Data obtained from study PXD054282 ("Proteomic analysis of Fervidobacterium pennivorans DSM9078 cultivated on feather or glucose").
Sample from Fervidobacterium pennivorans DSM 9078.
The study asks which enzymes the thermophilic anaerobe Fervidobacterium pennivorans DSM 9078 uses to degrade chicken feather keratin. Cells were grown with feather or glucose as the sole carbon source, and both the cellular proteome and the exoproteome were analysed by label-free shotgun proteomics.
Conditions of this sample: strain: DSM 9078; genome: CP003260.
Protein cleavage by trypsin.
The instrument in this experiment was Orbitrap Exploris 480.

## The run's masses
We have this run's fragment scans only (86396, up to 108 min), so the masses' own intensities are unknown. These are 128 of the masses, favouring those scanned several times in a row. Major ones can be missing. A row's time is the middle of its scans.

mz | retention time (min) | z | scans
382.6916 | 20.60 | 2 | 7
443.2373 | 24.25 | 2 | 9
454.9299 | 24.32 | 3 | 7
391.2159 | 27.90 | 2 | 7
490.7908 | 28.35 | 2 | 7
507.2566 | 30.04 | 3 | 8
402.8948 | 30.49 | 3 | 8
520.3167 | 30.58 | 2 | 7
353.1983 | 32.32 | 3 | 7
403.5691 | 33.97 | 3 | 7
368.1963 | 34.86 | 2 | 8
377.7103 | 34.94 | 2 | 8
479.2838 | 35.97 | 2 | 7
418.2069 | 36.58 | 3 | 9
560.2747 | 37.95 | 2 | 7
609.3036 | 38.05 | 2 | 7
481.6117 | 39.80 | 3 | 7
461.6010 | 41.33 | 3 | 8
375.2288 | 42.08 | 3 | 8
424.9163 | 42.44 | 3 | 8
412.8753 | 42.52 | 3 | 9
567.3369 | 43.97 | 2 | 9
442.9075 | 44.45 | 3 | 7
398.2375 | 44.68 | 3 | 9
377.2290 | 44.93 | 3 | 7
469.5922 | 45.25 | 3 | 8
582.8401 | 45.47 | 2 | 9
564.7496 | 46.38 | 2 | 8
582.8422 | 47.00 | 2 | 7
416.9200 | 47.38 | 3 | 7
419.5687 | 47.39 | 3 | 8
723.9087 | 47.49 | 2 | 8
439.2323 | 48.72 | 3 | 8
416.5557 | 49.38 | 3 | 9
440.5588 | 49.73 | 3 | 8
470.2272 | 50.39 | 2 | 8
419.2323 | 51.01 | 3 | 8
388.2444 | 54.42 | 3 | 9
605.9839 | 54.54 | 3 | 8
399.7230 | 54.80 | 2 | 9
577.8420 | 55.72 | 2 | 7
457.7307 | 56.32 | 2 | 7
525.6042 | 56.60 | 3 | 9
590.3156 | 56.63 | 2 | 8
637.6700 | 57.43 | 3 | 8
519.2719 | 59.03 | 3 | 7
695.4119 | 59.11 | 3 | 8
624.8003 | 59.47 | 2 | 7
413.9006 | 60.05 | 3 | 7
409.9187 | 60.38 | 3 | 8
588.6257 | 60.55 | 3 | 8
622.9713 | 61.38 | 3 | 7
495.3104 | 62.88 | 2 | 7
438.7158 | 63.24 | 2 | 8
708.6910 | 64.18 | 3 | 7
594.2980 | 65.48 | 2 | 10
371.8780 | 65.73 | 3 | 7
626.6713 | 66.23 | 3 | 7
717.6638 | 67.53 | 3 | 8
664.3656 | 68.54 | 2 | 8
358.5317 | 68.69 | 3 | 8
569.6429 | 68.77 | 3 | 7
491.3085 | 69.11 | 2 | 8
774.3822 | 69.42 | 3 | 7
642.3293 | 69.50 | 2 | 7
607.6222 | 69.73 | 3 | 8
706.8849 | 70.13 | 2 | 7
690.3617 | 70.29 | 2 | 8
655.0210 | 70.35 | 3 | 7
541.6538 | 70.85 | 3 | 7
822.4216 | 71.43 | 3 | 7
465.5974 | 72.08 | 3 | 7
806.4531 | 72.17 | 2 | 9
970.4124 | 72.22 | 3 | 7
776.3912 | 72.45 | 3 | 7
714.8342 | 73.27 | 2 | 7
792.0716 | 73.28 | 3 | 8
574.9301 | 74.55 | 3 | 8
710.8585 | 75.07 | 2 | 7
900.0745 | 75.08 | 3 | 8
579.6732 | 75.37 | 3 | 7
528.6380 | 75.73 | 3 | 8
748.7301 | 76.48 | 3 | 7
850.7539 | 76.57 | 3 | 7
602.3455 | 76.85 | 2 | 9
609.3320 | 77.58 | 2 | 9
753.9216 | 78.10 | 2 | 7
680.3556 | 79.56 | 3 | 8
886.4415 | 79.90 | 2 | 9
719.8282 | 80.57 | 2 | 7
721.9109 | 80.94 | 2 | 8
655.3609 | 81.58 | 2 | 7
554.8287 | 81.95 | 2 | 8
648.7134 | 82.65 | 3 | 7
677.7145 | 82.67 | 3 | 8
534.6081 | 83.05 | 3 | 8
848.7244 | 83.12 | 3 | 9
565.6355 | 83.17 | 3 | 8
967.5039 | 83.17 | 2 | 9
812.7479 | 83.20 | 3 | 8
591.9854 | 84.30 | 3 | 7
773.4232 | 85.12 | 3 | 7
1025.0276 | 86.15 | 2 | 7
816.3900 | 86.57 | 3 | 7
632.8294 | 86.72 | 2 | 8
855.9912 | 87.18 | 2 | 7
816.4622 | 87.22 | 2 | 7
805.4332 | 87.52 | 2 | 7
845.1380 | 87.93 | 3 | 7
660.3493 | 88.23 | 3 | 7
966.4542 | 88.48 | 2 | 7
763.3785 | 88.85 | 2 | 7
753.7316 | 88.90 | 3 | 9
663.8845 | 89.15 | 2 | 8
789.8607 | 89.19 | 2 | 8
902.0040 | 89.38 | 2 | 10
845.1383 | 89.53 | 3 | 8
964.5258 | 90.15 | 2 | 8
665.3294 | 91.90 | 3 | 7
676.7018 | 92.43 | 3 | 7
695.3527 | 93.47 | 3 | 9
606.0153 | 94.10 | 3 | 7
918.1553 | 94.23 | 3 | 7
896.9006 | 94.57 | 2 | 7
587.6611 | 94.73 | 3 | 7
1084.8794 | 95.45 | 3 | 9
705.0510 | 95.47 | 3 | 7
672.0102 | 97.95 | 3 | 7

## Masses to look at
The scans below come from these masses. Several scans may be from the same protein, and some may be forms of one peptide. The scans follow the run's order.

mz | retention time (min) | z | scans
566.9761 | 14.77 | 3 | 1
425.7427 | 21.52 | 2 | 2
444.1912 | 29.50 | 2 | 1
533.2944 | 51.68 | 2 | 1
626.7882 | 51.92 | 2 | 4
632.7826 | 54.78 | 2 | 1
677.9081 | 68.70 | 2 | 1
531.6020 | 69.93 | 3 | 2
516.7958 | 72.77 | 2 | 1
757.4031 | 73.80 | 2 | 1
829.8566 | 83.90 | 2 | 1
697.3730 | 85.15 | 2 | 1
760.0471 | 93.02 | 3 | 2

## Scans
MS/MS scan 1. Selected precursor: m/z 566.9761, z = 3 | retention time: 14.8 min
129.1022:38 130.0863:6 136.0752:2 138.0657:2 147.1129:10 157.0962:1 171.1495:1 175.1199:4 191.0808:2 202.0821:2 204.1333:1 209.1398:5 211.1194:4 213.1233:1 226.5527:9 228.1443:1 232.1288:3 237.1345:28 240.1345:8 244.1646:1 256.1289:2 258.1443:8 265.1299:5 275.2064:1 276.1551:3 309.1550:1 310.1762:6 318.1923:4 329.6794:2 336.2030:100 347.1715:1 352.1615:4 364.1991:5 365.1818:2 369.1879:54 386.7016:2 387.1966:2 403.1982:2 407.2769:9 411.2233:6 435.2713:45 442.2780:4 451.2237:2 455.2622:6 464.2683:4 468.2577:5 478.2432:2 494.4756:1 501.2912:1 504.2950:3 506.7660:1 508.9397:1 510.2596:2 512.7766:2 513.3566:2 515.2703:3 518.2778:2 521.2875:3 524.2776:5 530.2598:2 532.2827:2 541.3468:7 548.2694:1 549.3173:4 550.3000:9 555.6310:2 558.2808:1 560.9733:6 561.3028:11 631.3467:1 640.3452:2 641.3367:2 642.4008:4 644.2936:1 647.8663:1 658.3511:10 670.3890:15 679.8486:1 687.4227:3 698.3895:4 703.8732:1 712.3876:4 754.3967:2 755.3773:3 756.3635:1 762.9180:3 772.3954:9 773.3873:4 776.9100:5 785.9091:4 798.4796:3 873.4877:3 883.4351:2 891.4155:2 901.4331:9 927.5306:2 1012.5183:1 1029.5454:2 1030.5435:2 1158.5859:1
Putative IDs: unknown

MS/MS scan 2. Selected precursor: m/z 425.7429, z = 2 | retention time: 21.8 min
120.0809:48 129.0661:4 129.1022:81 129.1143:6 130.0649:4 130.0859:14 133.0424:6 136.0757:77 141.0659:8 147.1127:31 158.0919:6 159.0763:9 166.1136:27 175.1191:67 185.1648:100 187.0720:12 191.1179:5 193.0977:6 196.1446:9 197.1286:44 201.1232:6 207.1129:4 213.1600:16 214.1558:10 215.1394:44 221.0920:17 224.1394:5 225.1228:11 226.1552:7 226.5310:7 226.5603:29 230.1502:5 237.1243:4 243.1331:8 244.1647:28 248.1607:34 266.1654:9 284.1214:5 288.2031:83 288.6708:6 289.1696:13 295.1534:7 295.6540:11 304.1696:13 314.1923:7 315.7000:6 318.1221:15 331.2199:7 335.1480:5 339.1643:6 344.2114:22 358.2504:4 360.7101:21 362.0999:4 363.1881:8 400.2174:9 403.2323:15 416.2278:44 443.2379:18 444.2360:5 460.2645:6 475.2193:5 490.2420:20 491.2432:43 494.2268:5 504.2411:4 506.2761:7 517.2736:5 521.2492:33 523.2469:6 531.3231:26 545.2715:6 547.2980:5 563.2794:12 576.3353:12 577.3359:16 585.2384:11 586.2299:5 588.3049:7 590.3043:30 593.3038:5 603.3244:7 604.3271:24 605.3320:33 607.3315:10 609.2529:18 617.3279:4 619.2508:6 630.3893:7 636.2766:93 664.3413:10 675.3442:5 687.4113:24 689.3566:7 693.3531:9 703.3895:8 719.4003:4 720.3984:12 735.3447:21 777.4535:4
Putative IDs:
* YGVKDIR	99%
Assigned peaks:
- 129.11: R immonium
- 136.08: Y immonium
- 158.09: y1-NH3
- 175.12: y1
- 193.10: a2
- 221.09: b2
- 266.17: y4++
- 288.20: y2
- 315.70: y5++
- 344.21: y6++
- 400.22: internal GVKD
- 403.23: y3
- 531.32: y4
- 545.27: b5-H2O
- 563.28: b5
- 630.39: y5
- 687.41: y6

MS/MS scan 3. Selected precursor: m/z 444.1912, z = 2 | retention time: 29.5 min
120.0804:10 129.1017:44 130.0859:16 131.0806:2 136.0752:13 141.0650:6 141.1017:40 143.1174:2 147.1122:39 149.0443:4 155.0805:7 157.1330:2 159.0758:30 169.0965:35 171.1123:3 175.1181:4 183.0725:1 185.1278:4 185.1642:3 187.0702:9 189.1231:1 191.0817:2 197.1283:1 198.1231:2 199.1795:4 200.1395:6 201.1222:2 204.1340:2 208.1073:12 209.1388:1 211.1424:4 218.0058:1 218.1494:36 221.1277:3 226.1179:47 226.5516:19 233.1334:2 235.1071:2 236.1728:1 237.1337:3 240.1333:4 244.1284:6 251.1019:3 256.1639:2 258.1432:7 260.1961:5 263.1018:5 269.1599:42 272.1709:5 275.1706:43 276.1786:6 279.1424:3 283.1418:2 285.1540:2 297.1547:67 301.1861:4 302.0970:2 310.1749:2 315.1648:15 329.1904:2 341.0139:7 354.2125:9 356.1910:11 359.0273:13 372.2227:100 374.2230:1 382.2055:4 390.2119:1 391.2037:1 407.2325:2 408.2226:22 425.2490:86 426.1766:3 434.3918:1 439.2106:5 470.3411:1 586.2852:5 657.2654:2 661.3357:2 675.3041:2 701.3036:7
Putative IDs: no confident match

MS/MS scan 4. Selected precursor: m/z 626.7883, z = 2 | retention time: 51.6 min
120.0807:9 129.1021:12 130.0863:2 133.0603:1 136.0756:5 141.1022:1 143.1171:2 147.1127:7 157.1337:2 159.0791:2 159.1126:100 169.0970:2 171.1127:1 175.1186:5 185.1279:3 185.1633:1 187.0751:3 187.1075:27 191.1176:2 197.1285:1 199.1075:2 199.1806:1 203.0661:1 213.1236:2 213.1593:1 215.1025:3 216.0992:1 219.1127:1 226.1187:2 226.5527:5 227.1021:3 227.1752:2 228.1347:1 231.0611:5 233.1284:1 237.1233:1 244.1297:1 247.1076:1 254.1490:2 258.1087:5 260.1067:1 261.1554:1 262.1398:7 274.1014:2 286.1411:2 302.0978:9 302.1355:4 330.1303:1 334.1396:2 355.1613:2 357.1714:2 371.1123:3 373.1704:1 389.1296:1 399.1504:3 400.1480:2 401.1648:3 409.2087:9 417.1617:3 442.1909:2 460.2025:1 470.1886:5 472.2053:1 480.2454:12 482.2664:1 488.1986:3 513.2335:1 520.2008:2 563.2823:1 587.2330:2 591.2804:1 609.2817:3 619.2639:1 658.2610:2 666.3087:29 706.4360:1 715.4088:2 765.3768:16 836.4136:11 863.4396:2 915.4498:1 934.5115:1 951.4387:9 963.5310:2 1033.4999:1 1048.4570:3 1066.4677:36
Putative IDs:
* SVDDAVGEAFDK	99%
Assigned peaks:
- 120.08: F immonium
- 129.10: y1-H2O
- 130.09: y1-NH3
- 143.12: internal AV-CO
- 147.11: y1
- 159.11: a2
- 169.10: b2-H2O
- 171.11: internal AV
- 187.11: b2
- 191.12: internal AF-CO
- 203.07: internal DD-CO
- 215.10: internal VD
- 219.11: internal AF
- 228.13: internal AVG
- 231.06: internal DD
- 244.13: y2-H2O
- 258.11: internal GEA
- 262.14: y2
- 286.14: internal DAV
- 302.10: internal DDA
- 302.14: b3
- 330.13: internal VDD
- 334.14: internal AFD
- 399.15: b4-H2O
- 401.16: internal VDDA
- 409.21: y3
- 417.16: b4
- 460.20: a5
- 470.19: b5-H2O
- 480.25: y4
- 488.20: b5
- 591.28: y5-H2O
- 609.28: y5
- 666.31: y6
- 765.38: y7
- 836.41: y8
- 951.44: y9
- 1048.46: y10-H2O
- 1066.47: y10

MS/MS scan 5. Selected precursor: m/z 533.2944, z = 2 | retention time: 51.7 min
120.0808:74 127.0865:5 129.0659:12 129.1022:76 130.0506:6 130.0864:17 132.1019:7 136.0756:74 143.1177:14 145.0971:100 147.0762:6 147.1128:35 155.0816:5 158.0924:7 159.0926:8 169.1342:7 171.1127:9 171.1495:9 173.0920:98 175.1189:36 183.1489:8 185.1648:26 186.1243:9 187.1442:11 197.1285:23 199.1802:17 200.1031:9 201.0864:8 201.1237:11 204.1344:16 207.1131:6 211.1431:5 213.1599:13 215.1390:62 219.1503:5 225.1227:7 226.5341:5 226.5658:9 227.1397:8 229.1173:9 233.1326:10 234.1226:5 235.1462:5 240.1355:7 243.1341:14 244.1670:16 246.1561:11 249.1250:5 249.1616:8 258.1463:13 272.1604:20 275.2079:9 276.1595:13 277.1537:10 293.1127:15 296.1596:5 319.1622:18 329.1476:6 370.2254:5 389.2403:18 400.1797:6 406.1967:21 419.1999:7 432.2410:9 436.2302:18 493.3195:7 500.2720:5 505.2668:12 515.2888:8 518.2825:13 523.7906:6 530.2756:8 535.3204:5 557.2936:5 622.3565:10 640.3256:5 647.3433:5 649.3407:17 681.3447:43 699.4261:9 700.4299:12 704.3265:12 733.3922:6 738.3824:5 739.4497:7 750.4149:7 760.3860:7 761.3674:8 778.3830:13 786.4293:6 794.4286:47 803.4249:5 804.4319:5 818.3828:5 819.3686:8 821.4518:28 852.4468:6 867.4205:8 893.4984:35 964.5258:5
Putative IDs:
* TAVLYEIEK	99%
Assigned peaks:
- 129.10: y1-H2O
- 130.09: y1-NH3
- 136.08: Y immonium
- 145.10: a2
- 147.11: y1
- 155.08: b2-H2O
- 173.09: b2
- 244.17: a3
- 258.15: y2-H2O
- 272.16: b3
- 389.24: y3
- 406.20: internal LYE
- 500.27: y4-H2O
- 505.27: internal VLYE
- 518.28: y4
- 681.34: y5
- 794.43: y6
- 893.50: y7
- 964.53: y8

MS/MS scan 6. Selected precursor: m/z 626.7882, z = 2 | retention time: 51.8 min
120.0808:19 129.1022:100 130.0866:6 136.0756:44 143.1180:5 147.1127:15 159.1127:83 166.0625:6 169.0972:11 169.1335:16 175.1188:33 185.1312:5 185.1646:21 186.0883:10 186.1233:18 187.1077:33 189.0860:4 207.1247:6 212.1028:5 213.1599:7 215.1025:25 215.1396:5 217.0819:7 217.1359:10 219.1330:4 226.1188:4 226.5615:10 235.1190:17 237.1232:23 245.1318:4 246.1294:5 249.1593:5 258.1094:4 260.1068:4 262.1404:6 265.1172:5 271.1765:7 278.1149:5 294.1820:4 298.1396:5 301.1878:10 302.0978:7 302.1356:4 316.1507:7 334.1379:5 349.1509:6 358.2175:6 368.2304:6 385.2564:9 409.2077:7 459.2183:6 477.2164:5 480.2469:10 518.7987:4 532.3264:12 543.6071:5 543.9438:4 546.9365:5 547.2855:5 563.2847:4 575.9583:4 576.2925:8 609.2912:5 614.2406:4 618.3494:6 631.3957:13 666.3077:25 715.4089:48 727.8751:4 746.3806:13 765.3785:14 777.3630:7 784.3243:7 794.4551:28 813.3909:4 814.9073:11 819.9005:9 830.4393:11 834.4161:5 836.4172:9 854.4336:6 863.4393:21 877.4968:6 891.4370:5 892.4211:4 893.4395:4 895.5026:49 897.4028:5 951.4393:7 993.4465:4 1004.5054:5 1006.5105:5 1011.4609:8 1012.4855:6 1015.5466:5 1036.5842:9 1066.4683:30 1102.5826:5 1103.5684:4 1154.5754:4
Same precursor as scan 4 and at about the same time. The peaks in common include scan 4's y3, y4, y5, y6, y7, y8, y9 and y10.
Putative IDs:
* SVDDAVGEAFDK	99%
Assigned peaks:
- 120.08: F immonium
- 129.10: y1-H2O
- 130.09: y1-NH3
- 147.11: y1
- 159.11: a2
- 169.10: b2-H2O
- 187.11: b2
- 258.11: internal GEA
- 262.14: y2
- 302.10: internal DDA
- 302.14: b3
- 334.14: internal AFD
- 409.21: y3
- 480.25: y4
- 609.29: y5
- 666.31: y6
- 765.38: y7
- 836.42: y8
- 951.44: y9
- 1066.47: y10

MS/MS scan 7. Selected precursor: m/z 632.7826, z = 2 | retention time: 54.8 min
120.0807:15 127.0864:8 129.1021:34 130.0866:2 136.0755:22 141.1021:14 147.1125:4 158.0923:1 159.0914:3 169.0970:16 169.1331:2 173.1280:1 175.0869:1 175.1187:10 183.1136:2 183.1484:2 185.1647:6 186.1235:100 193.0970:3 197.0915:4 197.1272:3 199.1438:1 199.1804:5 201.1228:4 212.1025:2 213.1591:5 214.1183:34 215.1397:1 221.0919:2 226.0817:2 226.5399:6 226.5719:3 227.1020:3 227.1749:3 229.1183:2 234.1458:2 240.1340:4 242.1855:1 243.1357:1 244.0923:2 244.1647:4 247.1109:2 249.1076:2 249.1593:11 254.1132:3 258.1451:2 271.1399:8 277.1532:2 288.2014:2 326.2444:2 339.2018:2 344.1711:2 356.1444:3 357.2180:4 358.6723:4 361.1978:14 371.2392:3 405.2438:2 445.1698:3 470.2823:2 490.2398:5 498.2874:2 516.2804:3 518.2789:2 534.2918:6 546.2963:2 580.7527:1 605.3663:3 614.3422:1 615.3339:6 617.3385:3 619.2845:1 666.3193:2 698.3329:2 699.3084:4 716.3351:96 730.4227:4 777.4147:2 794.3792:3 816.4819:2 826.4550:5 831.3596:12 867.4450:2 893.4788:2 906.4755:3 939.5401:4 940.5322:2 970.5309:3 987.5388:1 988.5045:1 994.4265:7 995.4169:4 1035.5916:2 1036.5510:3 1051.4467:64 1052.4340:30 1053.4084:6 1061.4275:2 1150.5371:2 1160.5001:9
Putative IDs:
* NVGYDPEEWR	99%
Assigned peaks:
- 136.08: Y immonium
- 158.09: y1-NH3
- 159.09: W immonium
- 175.12: y1
- 186.12: a2
- 193.10: internal GY-CO
- 197.09: b2-NH3
- 214.12: b2
- 221.09: internal GY
- 227.10: internal PE
- 254.11: b3-NH3
- 271.14: b3
- 344.17: y2-NH3
- 356.14: internal PEE
- 358.67: y5++
- 361.20: y2
- 445.17: internal EEW
- 490.24: y3
- 619.28: y4
- 699.31: y5-NH3
- 716.34: y5
- 831.36: y6
- 994.43: y7
- 1051.45: y8

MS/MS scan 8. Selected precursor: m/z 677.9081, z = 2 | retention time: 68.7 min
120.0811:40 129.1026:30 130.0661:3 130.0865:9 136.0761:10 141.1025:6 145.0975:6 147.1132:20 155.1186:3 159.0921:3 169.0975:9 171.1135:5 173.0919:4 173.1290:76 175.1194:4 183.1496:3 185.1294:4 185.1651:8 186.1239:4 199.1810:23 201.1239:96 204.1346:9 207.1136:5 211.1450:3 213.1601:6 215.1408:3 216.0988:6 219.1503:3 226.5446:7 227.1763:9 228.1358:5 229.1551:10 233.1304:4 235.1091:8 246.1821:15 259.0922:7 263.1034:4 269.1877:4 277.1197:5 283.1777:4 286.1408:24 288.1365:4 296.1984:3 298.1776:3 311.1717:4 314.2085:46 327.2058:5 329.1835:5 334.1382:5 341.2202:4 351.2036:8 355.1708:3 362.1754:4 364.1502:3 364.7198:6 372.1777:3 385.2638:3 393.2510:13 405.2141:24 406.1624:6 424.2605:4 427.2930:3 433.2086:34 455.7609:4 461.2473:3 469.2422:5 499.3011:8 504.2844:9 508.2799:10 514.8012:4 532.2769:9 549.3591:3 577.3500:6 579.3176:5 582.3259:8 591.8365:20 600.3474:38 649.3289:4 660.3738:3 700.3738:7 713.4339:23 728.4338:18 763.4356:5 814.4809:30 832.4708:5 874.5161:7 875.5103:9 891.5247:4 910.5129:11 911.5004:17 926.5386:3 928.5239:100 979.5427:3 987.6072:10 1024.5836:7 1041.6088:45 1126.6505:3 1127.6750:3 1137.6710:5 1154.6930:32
Putative IDs: not identified

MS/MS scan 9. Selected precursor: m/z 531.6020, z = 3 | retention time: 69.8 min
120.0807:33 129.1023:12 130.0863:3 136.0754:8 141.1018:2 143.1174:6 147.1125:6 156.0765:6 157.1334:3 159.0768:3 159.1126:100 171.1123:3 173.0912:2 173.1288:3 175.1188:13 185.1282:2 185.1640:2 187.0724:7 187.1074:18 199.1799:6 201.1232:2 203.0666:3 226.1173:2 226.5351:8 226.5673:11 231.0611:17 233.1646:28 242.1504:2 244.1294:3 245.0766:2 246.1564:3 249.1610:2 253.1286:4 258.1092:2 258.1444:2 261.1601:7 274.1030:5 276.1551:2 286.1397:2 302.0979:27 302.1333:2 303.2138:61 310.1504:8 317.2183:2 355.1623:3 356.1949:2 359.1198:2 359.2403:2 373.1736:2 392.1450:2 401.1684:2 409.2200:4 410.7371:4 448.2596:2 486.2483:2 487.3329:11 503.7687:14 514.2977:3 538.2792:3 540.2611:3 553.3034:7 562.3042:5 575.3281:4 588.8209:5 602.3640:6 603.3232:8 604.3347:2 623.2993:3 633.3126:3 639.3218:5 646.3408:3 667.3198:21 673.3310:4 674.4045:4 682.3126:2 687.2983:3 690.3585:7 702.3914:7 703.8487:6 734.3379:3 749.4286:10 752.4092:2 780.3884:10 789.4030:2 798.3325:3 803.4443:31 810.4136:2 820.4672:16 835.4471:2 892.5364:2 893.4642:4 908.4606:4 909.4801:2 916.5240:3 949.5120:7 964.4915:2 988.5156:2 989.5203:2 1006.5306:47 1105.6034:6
Relative to scan 4, the neutral mass is about 340.22 Da heavier. Shared peaks include scan 4's b2 and b3. Moved by the same mass: that scan's y1 to 487.33 (y4 here), y2 to 602.36 (y5 here), y3 to 749.43 (y6 here), y4 to 820.47 (y7 here), y5 to 949.51 (y8 here).
Putative IDs:
* SVDDAVGEAFDKIAR	99%
Assigned peaks:
- 120.08: F immonium
- 143.12: internal AV-CO
- 157.13: internal IA-CO
- 159.08: internal DA-CO
- 159.11: a2
- 171.11: internal AV
- 175.12: y1
- 185.13: internal IA
- 187.07: internal DA
- 187.11: b2
- 203.07: internal DD-CO
- 231.06: internal DD
- 244.13: internal DK
- 246.16: y2
- 258.11: internal GEA
- 286.14: internal DAV
- 302.10: internal DDA
- 302.13: b3
- 359.24: y3
- 401.17: internal VDDA
- 410.74: y7++
- 487.33: y4
- 503.77: y9++
- 553.30: y10++
- 588.82: y11++
- 602.36: y5
- 646.34: y12++
- 703.85: y13++
- 749.43: y6
- 803.44: y7-NH3
- 820.47: y7
- 949.51: y8
- 988.52: y9-H2O
- 989.52: y9-H2O 13C
- 1006.53: y9
- 1105.60: y10

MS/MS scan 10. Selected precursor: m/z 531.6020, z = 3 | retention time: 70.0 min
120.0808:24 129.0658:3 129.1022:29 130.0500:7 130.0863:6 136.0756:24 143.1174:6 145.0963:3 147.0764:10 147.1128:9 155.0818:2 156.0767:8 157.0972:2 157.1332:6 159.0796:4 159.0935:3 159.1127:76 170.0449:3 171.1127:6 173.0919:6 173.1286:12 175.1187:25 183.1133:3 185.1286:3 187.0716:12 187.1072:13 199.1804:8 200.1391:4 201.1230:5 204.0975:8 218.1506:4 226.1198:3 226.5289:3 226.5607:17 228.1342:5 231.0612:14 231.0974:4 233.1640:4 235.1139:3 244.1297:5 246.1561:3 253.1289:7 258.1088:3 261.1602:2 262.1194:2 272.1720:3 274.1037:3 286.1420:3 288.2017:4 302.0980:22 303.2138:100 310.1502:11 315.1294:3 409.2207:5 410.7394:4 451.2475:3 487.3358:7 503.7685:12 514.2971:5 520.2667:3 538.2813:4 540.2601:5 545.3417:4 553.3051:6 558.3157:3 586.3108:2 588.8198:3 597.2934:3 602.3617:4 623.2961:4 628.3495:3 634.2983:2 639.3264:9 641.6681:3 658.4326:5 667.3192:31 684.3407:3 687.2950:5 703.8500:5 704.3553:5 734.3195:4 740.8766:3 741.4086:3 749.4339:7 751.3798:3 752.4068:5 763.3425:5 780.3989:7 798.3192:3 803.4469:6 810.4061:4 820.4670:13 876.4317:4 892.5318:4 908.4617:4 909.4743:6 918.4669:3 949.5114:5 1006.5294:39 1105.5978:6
The same precursor as scan 9 and at about the same time. The peaks in common include scan 9's y7++, y8, y9, y9++, y10, y10++, y11++ and y13++.
Putative IDs:
* SVDDAVGEAFDKIAR	99%
Assigned peaks:
- 120.08: F immonium
- 159.11: a2
- 175.12: y1
- 187.11: b2
- 228.13: internal AVG
- 246.16: y2
- 258.11: internal GEA
- 286.14: internal DAV
- 302.10: internal DDA
- 410.74: y7++
- 487.34: y4
- 503.77: y9++
- 553.31: y10++
- 588.82: y11++
- 602.36: y5
- 703.85: y13++
- 704.36: y13++ 13C
- 749.43: y6
- 803.45: y7-NH3
- 820.47: y7
- 949.51: y8
- 1006.53: y9
- 1105.60: y10

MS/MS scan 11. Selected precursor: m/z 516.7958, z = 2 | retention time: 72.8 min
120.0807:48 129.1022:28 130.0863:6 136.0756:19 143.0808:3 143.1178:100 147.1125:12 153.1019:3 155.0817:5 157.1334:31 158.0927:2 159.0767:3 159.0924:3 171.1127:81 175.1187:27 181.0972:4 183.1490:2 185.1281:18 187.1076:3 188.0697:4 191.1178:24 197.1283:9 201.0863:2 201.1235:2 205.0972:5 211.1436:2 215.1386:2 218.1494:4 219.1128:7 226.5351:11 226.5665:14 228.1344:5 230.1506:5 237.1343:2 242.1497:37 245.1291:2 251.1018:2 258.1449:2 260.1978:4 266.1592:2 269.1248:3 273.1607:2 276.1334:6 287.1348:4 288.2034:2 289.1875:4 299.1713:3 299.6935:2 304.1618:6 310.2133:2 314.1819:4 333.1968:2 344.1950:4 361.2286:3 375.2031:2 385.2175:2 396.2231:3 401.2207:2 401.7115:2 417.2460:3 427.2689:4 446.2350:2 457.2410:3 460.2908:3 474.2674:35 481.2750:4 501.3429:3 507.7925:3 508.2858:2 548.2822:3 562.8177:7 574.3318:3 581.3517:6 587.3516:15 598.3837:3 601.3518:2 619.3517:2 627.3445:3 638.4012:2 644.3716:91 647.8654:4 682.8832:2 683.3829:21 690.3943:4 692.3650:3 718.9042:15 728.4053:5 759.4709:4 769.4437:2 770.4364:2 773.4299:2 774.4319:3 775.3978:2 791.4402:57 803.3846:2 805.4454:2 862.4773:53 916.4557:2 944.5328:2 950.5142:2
Putative IDs:
* GLAFGLGIER	99%
Assigned peaks:
- 120.08: F immonium
- 143.12: a2
- 153.10: b2-H2O
- 157.13: internal LA-CO
- 158.09: y1-NH3
- 171.11: b2
- 175.12: y1
- 185.13: internal LA
- 191.12: internal AF-CO
- 205.10: internal FG
- 219.11: internal AF
- 228.13: internal GLG
- 242.15: b3
- 276.13: internal AFG
- 287.13: y2-NH3
- 304.16: y2
- 375.20: internal FGLG
- 396.22: y7++
- 417.25: y3
- 446.24: b5
- 457.24: y4-NH3
- 474.27: y4
- 507.79: precursor-H2O++
- 508.29: precursor-NH3++
- 587.35: y5
- 627.34: y6-NH3
- 644.37: y6
- 773.43: y7-H2O
- 791.44: y7
- 862.48: y8

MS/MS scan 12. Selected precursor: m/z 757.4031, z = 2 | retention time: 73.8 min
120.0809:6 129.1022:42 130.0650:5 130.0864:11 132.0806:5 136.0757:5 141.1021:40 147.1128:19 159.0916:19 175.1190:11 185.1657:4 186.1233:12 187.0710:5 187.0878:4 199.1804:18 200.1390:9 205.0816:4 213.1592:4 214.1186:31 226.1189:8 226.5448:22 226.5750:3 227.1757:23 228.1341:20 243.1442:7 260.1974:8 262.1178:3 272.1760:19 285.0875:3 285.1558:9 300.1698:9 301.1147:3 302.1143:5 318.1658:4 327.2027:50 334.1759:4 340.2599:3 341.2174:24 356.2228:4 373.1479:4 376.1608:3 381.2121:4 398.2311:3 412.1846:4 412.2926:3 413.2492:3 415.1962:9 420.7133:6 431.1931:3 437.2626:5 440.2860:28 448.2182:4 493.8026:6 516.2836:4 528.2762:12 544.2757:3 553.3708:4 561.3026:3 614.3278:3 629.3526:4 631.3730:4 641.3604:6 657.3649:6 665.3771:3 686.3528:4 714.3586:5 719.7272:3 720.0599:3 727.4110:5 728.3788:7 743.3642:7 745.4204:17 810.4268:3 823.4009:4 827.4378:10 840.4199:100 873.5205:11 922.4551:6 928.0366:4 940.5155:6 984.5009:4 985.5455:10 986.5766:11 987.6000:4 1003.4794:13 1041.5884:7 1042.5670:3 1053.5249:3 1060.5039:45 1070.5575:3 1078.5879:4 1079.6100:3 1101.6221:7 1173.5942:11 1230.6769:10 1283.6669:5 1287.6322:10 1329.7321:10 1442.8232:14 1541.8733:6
Putative IDs:
* LLNLGYPGGPEIDR	99%
Assigned peaks:
- 136.08: Y immonium
- 175.12: y1
- 199.18: a2
- 227.18: b2
- 285.16: internal NLG
- 334.18: internal LGY
- 341.22: b3
- 420.71: y8++
- 448.22: internal NLGY
- 657.36: b6-NH3
- 686.35: y6
- 743.36: y7
- 823.40: y8-NH3
- 840.42: y8
- 1003.48: y9
- 1060.50: y10
- 1173.59: y11
- 1287.63: y12
Apparently also in the isolation window: IWDANKVIVEDLKNNGSLIK (3+), giving y1 147.11, y2 260.20, b2 300.17, b3 415.20, y6 631.37, y7 745.42, b7 827.44, y10 1101.62, b11 1283.67, y12 1329.73, y13 1442.82

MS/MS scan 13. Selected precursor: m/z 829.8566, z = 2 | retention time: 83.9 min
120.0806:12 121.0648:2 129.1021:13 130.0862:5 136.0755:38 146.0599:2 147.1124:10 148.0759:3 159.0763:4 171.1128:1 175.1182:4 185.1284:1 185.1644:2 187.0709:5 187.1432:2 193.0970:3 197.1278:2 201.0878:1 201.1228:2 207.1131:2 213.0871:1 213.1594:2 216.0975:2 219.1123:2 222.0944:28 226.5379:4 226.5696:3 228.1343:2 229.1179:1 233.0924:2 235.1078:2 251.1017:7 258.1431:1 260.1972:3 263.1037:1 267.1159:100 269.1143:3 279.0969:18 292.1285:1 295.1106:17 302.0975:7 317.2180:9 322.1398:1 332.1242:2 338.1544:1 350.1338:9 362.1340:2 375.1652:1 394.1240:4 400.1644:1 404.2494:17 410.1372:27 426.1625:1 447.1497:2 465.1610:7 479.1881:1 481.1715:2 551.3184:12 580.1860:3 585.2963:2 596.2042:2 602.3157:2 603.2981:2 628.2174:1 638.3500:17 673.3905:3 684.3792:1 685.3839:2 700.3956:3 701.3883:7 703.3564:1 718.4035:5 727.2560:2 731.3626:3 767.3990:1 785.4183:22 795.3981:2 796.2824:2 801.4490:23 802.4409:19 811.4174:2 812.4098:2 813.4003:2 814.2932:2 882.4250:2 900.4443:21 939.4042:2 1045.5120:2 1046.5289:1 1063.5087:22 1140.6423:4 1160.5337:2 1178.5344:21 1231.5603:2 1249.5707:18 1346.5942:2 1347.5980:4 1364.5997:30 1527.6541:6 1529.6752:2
Putative IDs:
* MYDADYDFSFSGLK	99%
Assigned peaks:
- 120.08: F immonium
- 129.10: y1-H2O
- 130.09: y1-NH3
- 136.08: Y immonium
- 147.11: y1
- 159.08: internal DA-CO
- 171.11: internal GL
- 187.07: internal DA
- 207.11: internal FS-CO
- 235.11: internal FS
- 251.10: internal YD-CO
- 258.14: internal SGL
- 260.20: y2
- 263.10: internal DF
- 267.12: a2
- 279.10: internal YD
- 292.13: internal FSG
- 295.11: b2
- 302.10: internal DAD
- 317.22: y3
- 322.14: internal SFS
- 350.13: internal YDA
- 394.12: internal DYD
- 404.25: y4
- 410.14: b3
- 426.16: internal YDF
- 465.16: internal YDAD
- 481.17: b4
- 551.32: y5
- 596.20: b5
- 638.35: y6
- 785.42: y7
- 900.44: y8
- 1063.51: y9
- 1160.53: y10-H2O
- 1178.53: y10
- 1231.56: y11-H2O
- 1249.57: y11
- 1346.59: y12-H2O
- 1347.60: y12-H2O 13C
- 1364.60: y12
- 1527.65: y13

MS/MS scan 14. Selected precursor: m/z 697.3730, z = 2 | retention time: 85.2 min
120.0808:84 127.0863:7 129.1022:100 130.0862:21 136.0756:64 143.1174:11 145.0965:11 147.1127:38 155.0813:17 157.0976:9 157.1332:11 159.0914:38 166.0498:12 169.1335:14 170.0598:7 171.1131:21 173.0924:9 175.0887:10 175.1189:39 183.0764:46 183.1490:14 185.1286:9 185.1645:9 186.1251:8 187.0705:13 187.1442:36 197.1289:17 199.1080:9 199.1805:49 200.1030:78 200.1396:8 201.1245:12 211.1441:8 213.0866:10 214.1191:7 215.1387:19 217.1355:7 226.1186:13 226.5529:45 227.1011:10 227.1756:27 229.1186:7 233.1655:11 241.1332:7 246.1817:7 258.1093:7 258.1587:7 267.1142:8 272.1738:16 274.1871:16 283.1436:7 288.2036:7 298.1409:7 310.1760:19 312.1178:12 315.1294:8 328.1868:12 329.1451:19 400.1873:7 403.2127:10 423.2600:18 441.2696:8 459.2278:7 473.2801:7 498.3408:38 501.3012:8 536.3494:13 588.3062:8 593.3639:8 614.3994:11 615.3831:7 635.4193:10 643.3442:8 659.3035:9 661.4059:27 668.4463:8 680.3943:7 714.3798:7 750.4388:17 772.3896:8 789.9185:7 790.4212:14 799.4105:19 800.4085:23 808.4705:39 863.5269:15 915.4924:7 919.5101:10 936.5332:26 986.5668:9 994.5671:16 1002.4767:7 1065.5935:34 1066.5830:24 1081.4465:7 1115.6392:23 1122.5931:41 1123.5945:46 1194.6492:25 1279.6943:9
Putative IDs:
* AQEAMIDVLLYK	99%
Assigned peaks:
- 129.10: y1-H2O
- 130.09: y1-NH3
- 136.08: Y immonium
- 147.11: y1
- 183.08: b2-NH3
- 200.10: b2
- 310.18: y2
- 312.12: b3-NH3
- 328.19: internal IDV
- 329.15: b3
- 400.19: b4
- 423.26: y3
- 441.27: internal IDVL
- 459.23: internal MIDV
- 536.35: y4
- 635.42: y5
- 750.44: y6
- 863.53: y7
- 994.57: y8
- 1065.59: y9
- 1194.65: y10

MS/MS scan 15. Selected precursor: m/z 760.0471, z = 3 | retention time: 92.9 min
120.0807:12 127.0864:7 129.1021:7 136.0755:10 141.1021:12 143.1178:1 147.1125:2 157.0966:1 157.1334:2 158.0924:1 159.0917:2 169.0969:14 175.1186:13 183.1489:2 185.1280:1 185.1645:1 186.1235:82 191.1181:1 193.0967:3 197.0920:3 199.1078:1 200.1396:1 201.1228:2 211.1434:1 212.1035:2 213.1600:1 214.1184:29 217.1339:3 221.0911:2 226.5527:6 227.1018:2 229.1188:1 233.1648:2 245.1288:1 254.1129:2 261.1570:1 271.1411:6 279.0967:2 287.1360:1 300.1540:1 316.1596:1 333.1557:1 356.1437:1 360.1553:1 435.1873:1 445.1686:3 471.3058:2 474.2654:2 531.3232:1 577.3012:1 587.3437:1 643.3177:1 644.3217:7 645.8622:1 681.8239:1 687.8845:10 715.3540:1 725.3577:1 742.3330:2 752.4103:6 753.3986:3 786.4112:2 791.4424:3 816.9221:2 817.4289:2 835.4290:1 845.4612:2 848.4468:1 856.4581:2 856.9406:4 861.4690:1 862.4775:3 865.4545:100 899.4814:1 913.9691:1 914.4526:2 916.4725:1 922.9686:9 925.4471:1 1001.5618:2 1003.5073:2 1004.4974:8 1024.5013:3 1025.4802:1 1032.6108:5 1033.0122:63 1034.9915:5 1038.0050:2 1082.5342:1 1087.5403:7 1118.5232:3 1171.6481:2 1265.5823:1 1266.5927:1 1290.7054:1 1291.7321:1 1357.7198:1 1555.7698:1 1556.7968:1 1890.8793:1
Relative to scan 7, this peptide measures about 1013.57 Da heavier. Recurring here: that scan's b2, b3 and y1. Shifted by that mass, divided by the ion's charge: that scan's y5++ to 865.45 (y15++ here).
Putative IDs:
* NVGYDPEEWRGLAFGLGIER	99%
Assigned peaks:
- 120.08: F immonium
- 129.10: internal VG-CO
- 136.08: Y immonium
- 157.10: internal VG
- 157.13: internal LA-CO
- 158.09: y1-NH3
- 159.09: W immonium
- 175.12: y1
- 185.13: internal LA
- 186.12: a2
- 193.10: internal GY-CO
- 197.09: b2-NH3
- 199.11: internal PE-CO
- 214.12: b2
- 221.09: internal GY
- 227.10: internal PE
- 254.11: b3-NH3
- 271.14: b3
- 279.10: internal YD
- 287.14: y2-NH3
- 300.15: internal GIE
- 356.14: internal PEE
- 435.19: internal VGYD
- 445.17: internal EEW
- 474.27: y4
- 587.34: y5
- 687.88: y12++
- 752.41: y13++
- 791.44: y7
- 816.92: y14++
- 817.43: y14++ 13C
- 845.46: y8-NH3
- 856.46: y15-H2O++
- 856.94: y15-NH3++
- 862.48: y8
- 865.45: y15++
- 913.97: y16-H2O++
- 914.45: y16-NH3++
- 922.97: y16++
- 1004.50: y17++
- 1024.50: y18-NH3++
- 1033.01: y18++
- 1082.53: y19++
- 1171.65: y11-NH3
- 1357.72: y12-NH3

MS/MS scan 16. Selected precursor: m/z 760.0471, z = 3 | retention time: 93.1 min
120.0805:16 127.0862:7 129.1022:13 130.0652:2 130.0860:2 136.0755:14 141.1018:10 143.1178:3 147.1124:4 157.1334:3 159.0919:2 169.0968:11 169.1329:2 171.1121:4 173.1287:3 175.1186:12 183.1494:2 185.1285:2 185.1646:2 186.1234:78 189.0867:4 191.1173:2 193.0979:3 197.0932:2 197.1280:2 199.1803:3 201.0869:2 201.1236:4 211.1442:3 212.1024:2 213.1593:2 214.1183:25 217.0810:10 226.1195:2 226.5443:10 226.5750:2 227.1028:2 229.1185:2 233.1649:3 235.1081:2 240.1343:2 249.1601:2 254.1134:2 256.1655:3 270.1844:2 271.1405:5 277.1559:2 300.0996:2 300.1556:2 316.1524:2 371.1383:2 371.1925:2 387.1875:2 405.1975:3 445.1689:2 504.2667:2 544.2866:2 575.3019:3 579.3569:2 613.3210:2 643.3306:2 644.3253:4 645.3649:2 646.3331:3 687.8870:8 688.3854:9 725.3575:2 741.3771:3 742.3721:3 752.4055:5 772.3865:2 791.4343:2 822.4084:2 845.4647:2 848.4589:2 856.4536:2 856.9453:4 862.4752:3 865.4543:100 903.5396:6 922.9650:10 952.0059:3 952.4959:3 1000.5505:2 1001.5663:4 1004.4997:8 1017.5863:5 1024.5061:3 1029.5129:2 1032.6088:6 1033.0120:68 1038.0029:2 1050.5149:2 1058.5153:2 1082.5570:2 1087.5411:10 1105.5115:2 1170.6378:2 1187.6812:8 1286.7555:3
The same precursor as scan 15 and at about the same time. Recurring here: scan 15's y8, y12++, y13++, y15++, y16++, y17++, y18++ and y19++.
Putative IDs:
* NVGYDPEEWRGLAFGLGIER	99%
Assigned peaks:
- 120.08: F immonium
- 136.08: Y immonium
- 143.12: internal GL-CO
- 157.13: internal LA-CO
- 159.09: W immonium
- 171.11: internal GL
- 175.12: y1
- 185.13: internal LA
- 186.12: a2
- 197.09: b2-NH3
- 214.12: b2
- 227.10: internal PE
- 254.11: b3-NH3
- 271.14: b3
- 300.16: internal GIE
- 445.17: internal EEW
- 687.89: y12++
- 688.39: y12++ 13C
- 752.41: y13++
- 791.43: y7
- 856.45: y15-H2O++
- 856.95: y15-NH3++
- 862.48: y8
- 865.45: y15++
- 922.97: y16++
- 1004.50: y17++
- 1024.51: y18-NH3++
- 1033.01: y18++
- 1082.56: y19++

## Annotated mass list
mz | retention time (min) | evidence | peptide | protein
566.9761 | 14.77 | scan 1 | not assigned | -
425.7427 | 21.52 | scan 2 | YGVKDIR | pheS
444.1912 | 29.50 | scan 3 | not assigned | -
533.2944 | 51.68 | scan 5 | TAVLYEIEK | tsaD
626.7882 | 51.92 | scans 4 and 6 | SVDDAVGEAFDK | tsaD
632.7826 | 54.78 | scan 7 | NVGYDPEEWR | pheS
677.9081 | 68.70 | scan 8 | not assigned | -
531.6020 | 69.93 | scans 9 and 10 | SVDDAVGEAFDKIAR | tsaD
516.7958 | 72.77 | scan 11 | GLAFGLGIER | pheS
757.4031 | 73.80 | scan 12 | LLNLGYPGGPEIDR | tsaD
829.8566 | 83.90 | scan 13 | MYDADYDFSFSGLK | tsaD
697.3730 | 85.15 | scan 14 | AQEAMIDVLLYK | tsaD
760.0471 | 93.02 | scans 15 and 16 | NVGYDPEEWRGLAFGLGIER | pheS

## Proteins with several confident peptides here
- Scans 2, 7, 11, 15 and 16: 4 peptides of Phenylalanine--tRNA ligase alpha subunit (pheS, H9UCV2). These scans cover residues 289-308 and 314-320 of its 333 residues.
- Scans 4, 5, 6, 9, 10, 12, 13 and 14: 6 peptides of tRNA N6-adenosine threonylcarbamoyltransferase (tsaD, H9UCB8). These scans cover residues 156-184, 201-223 and 241-252 of its 339 residues.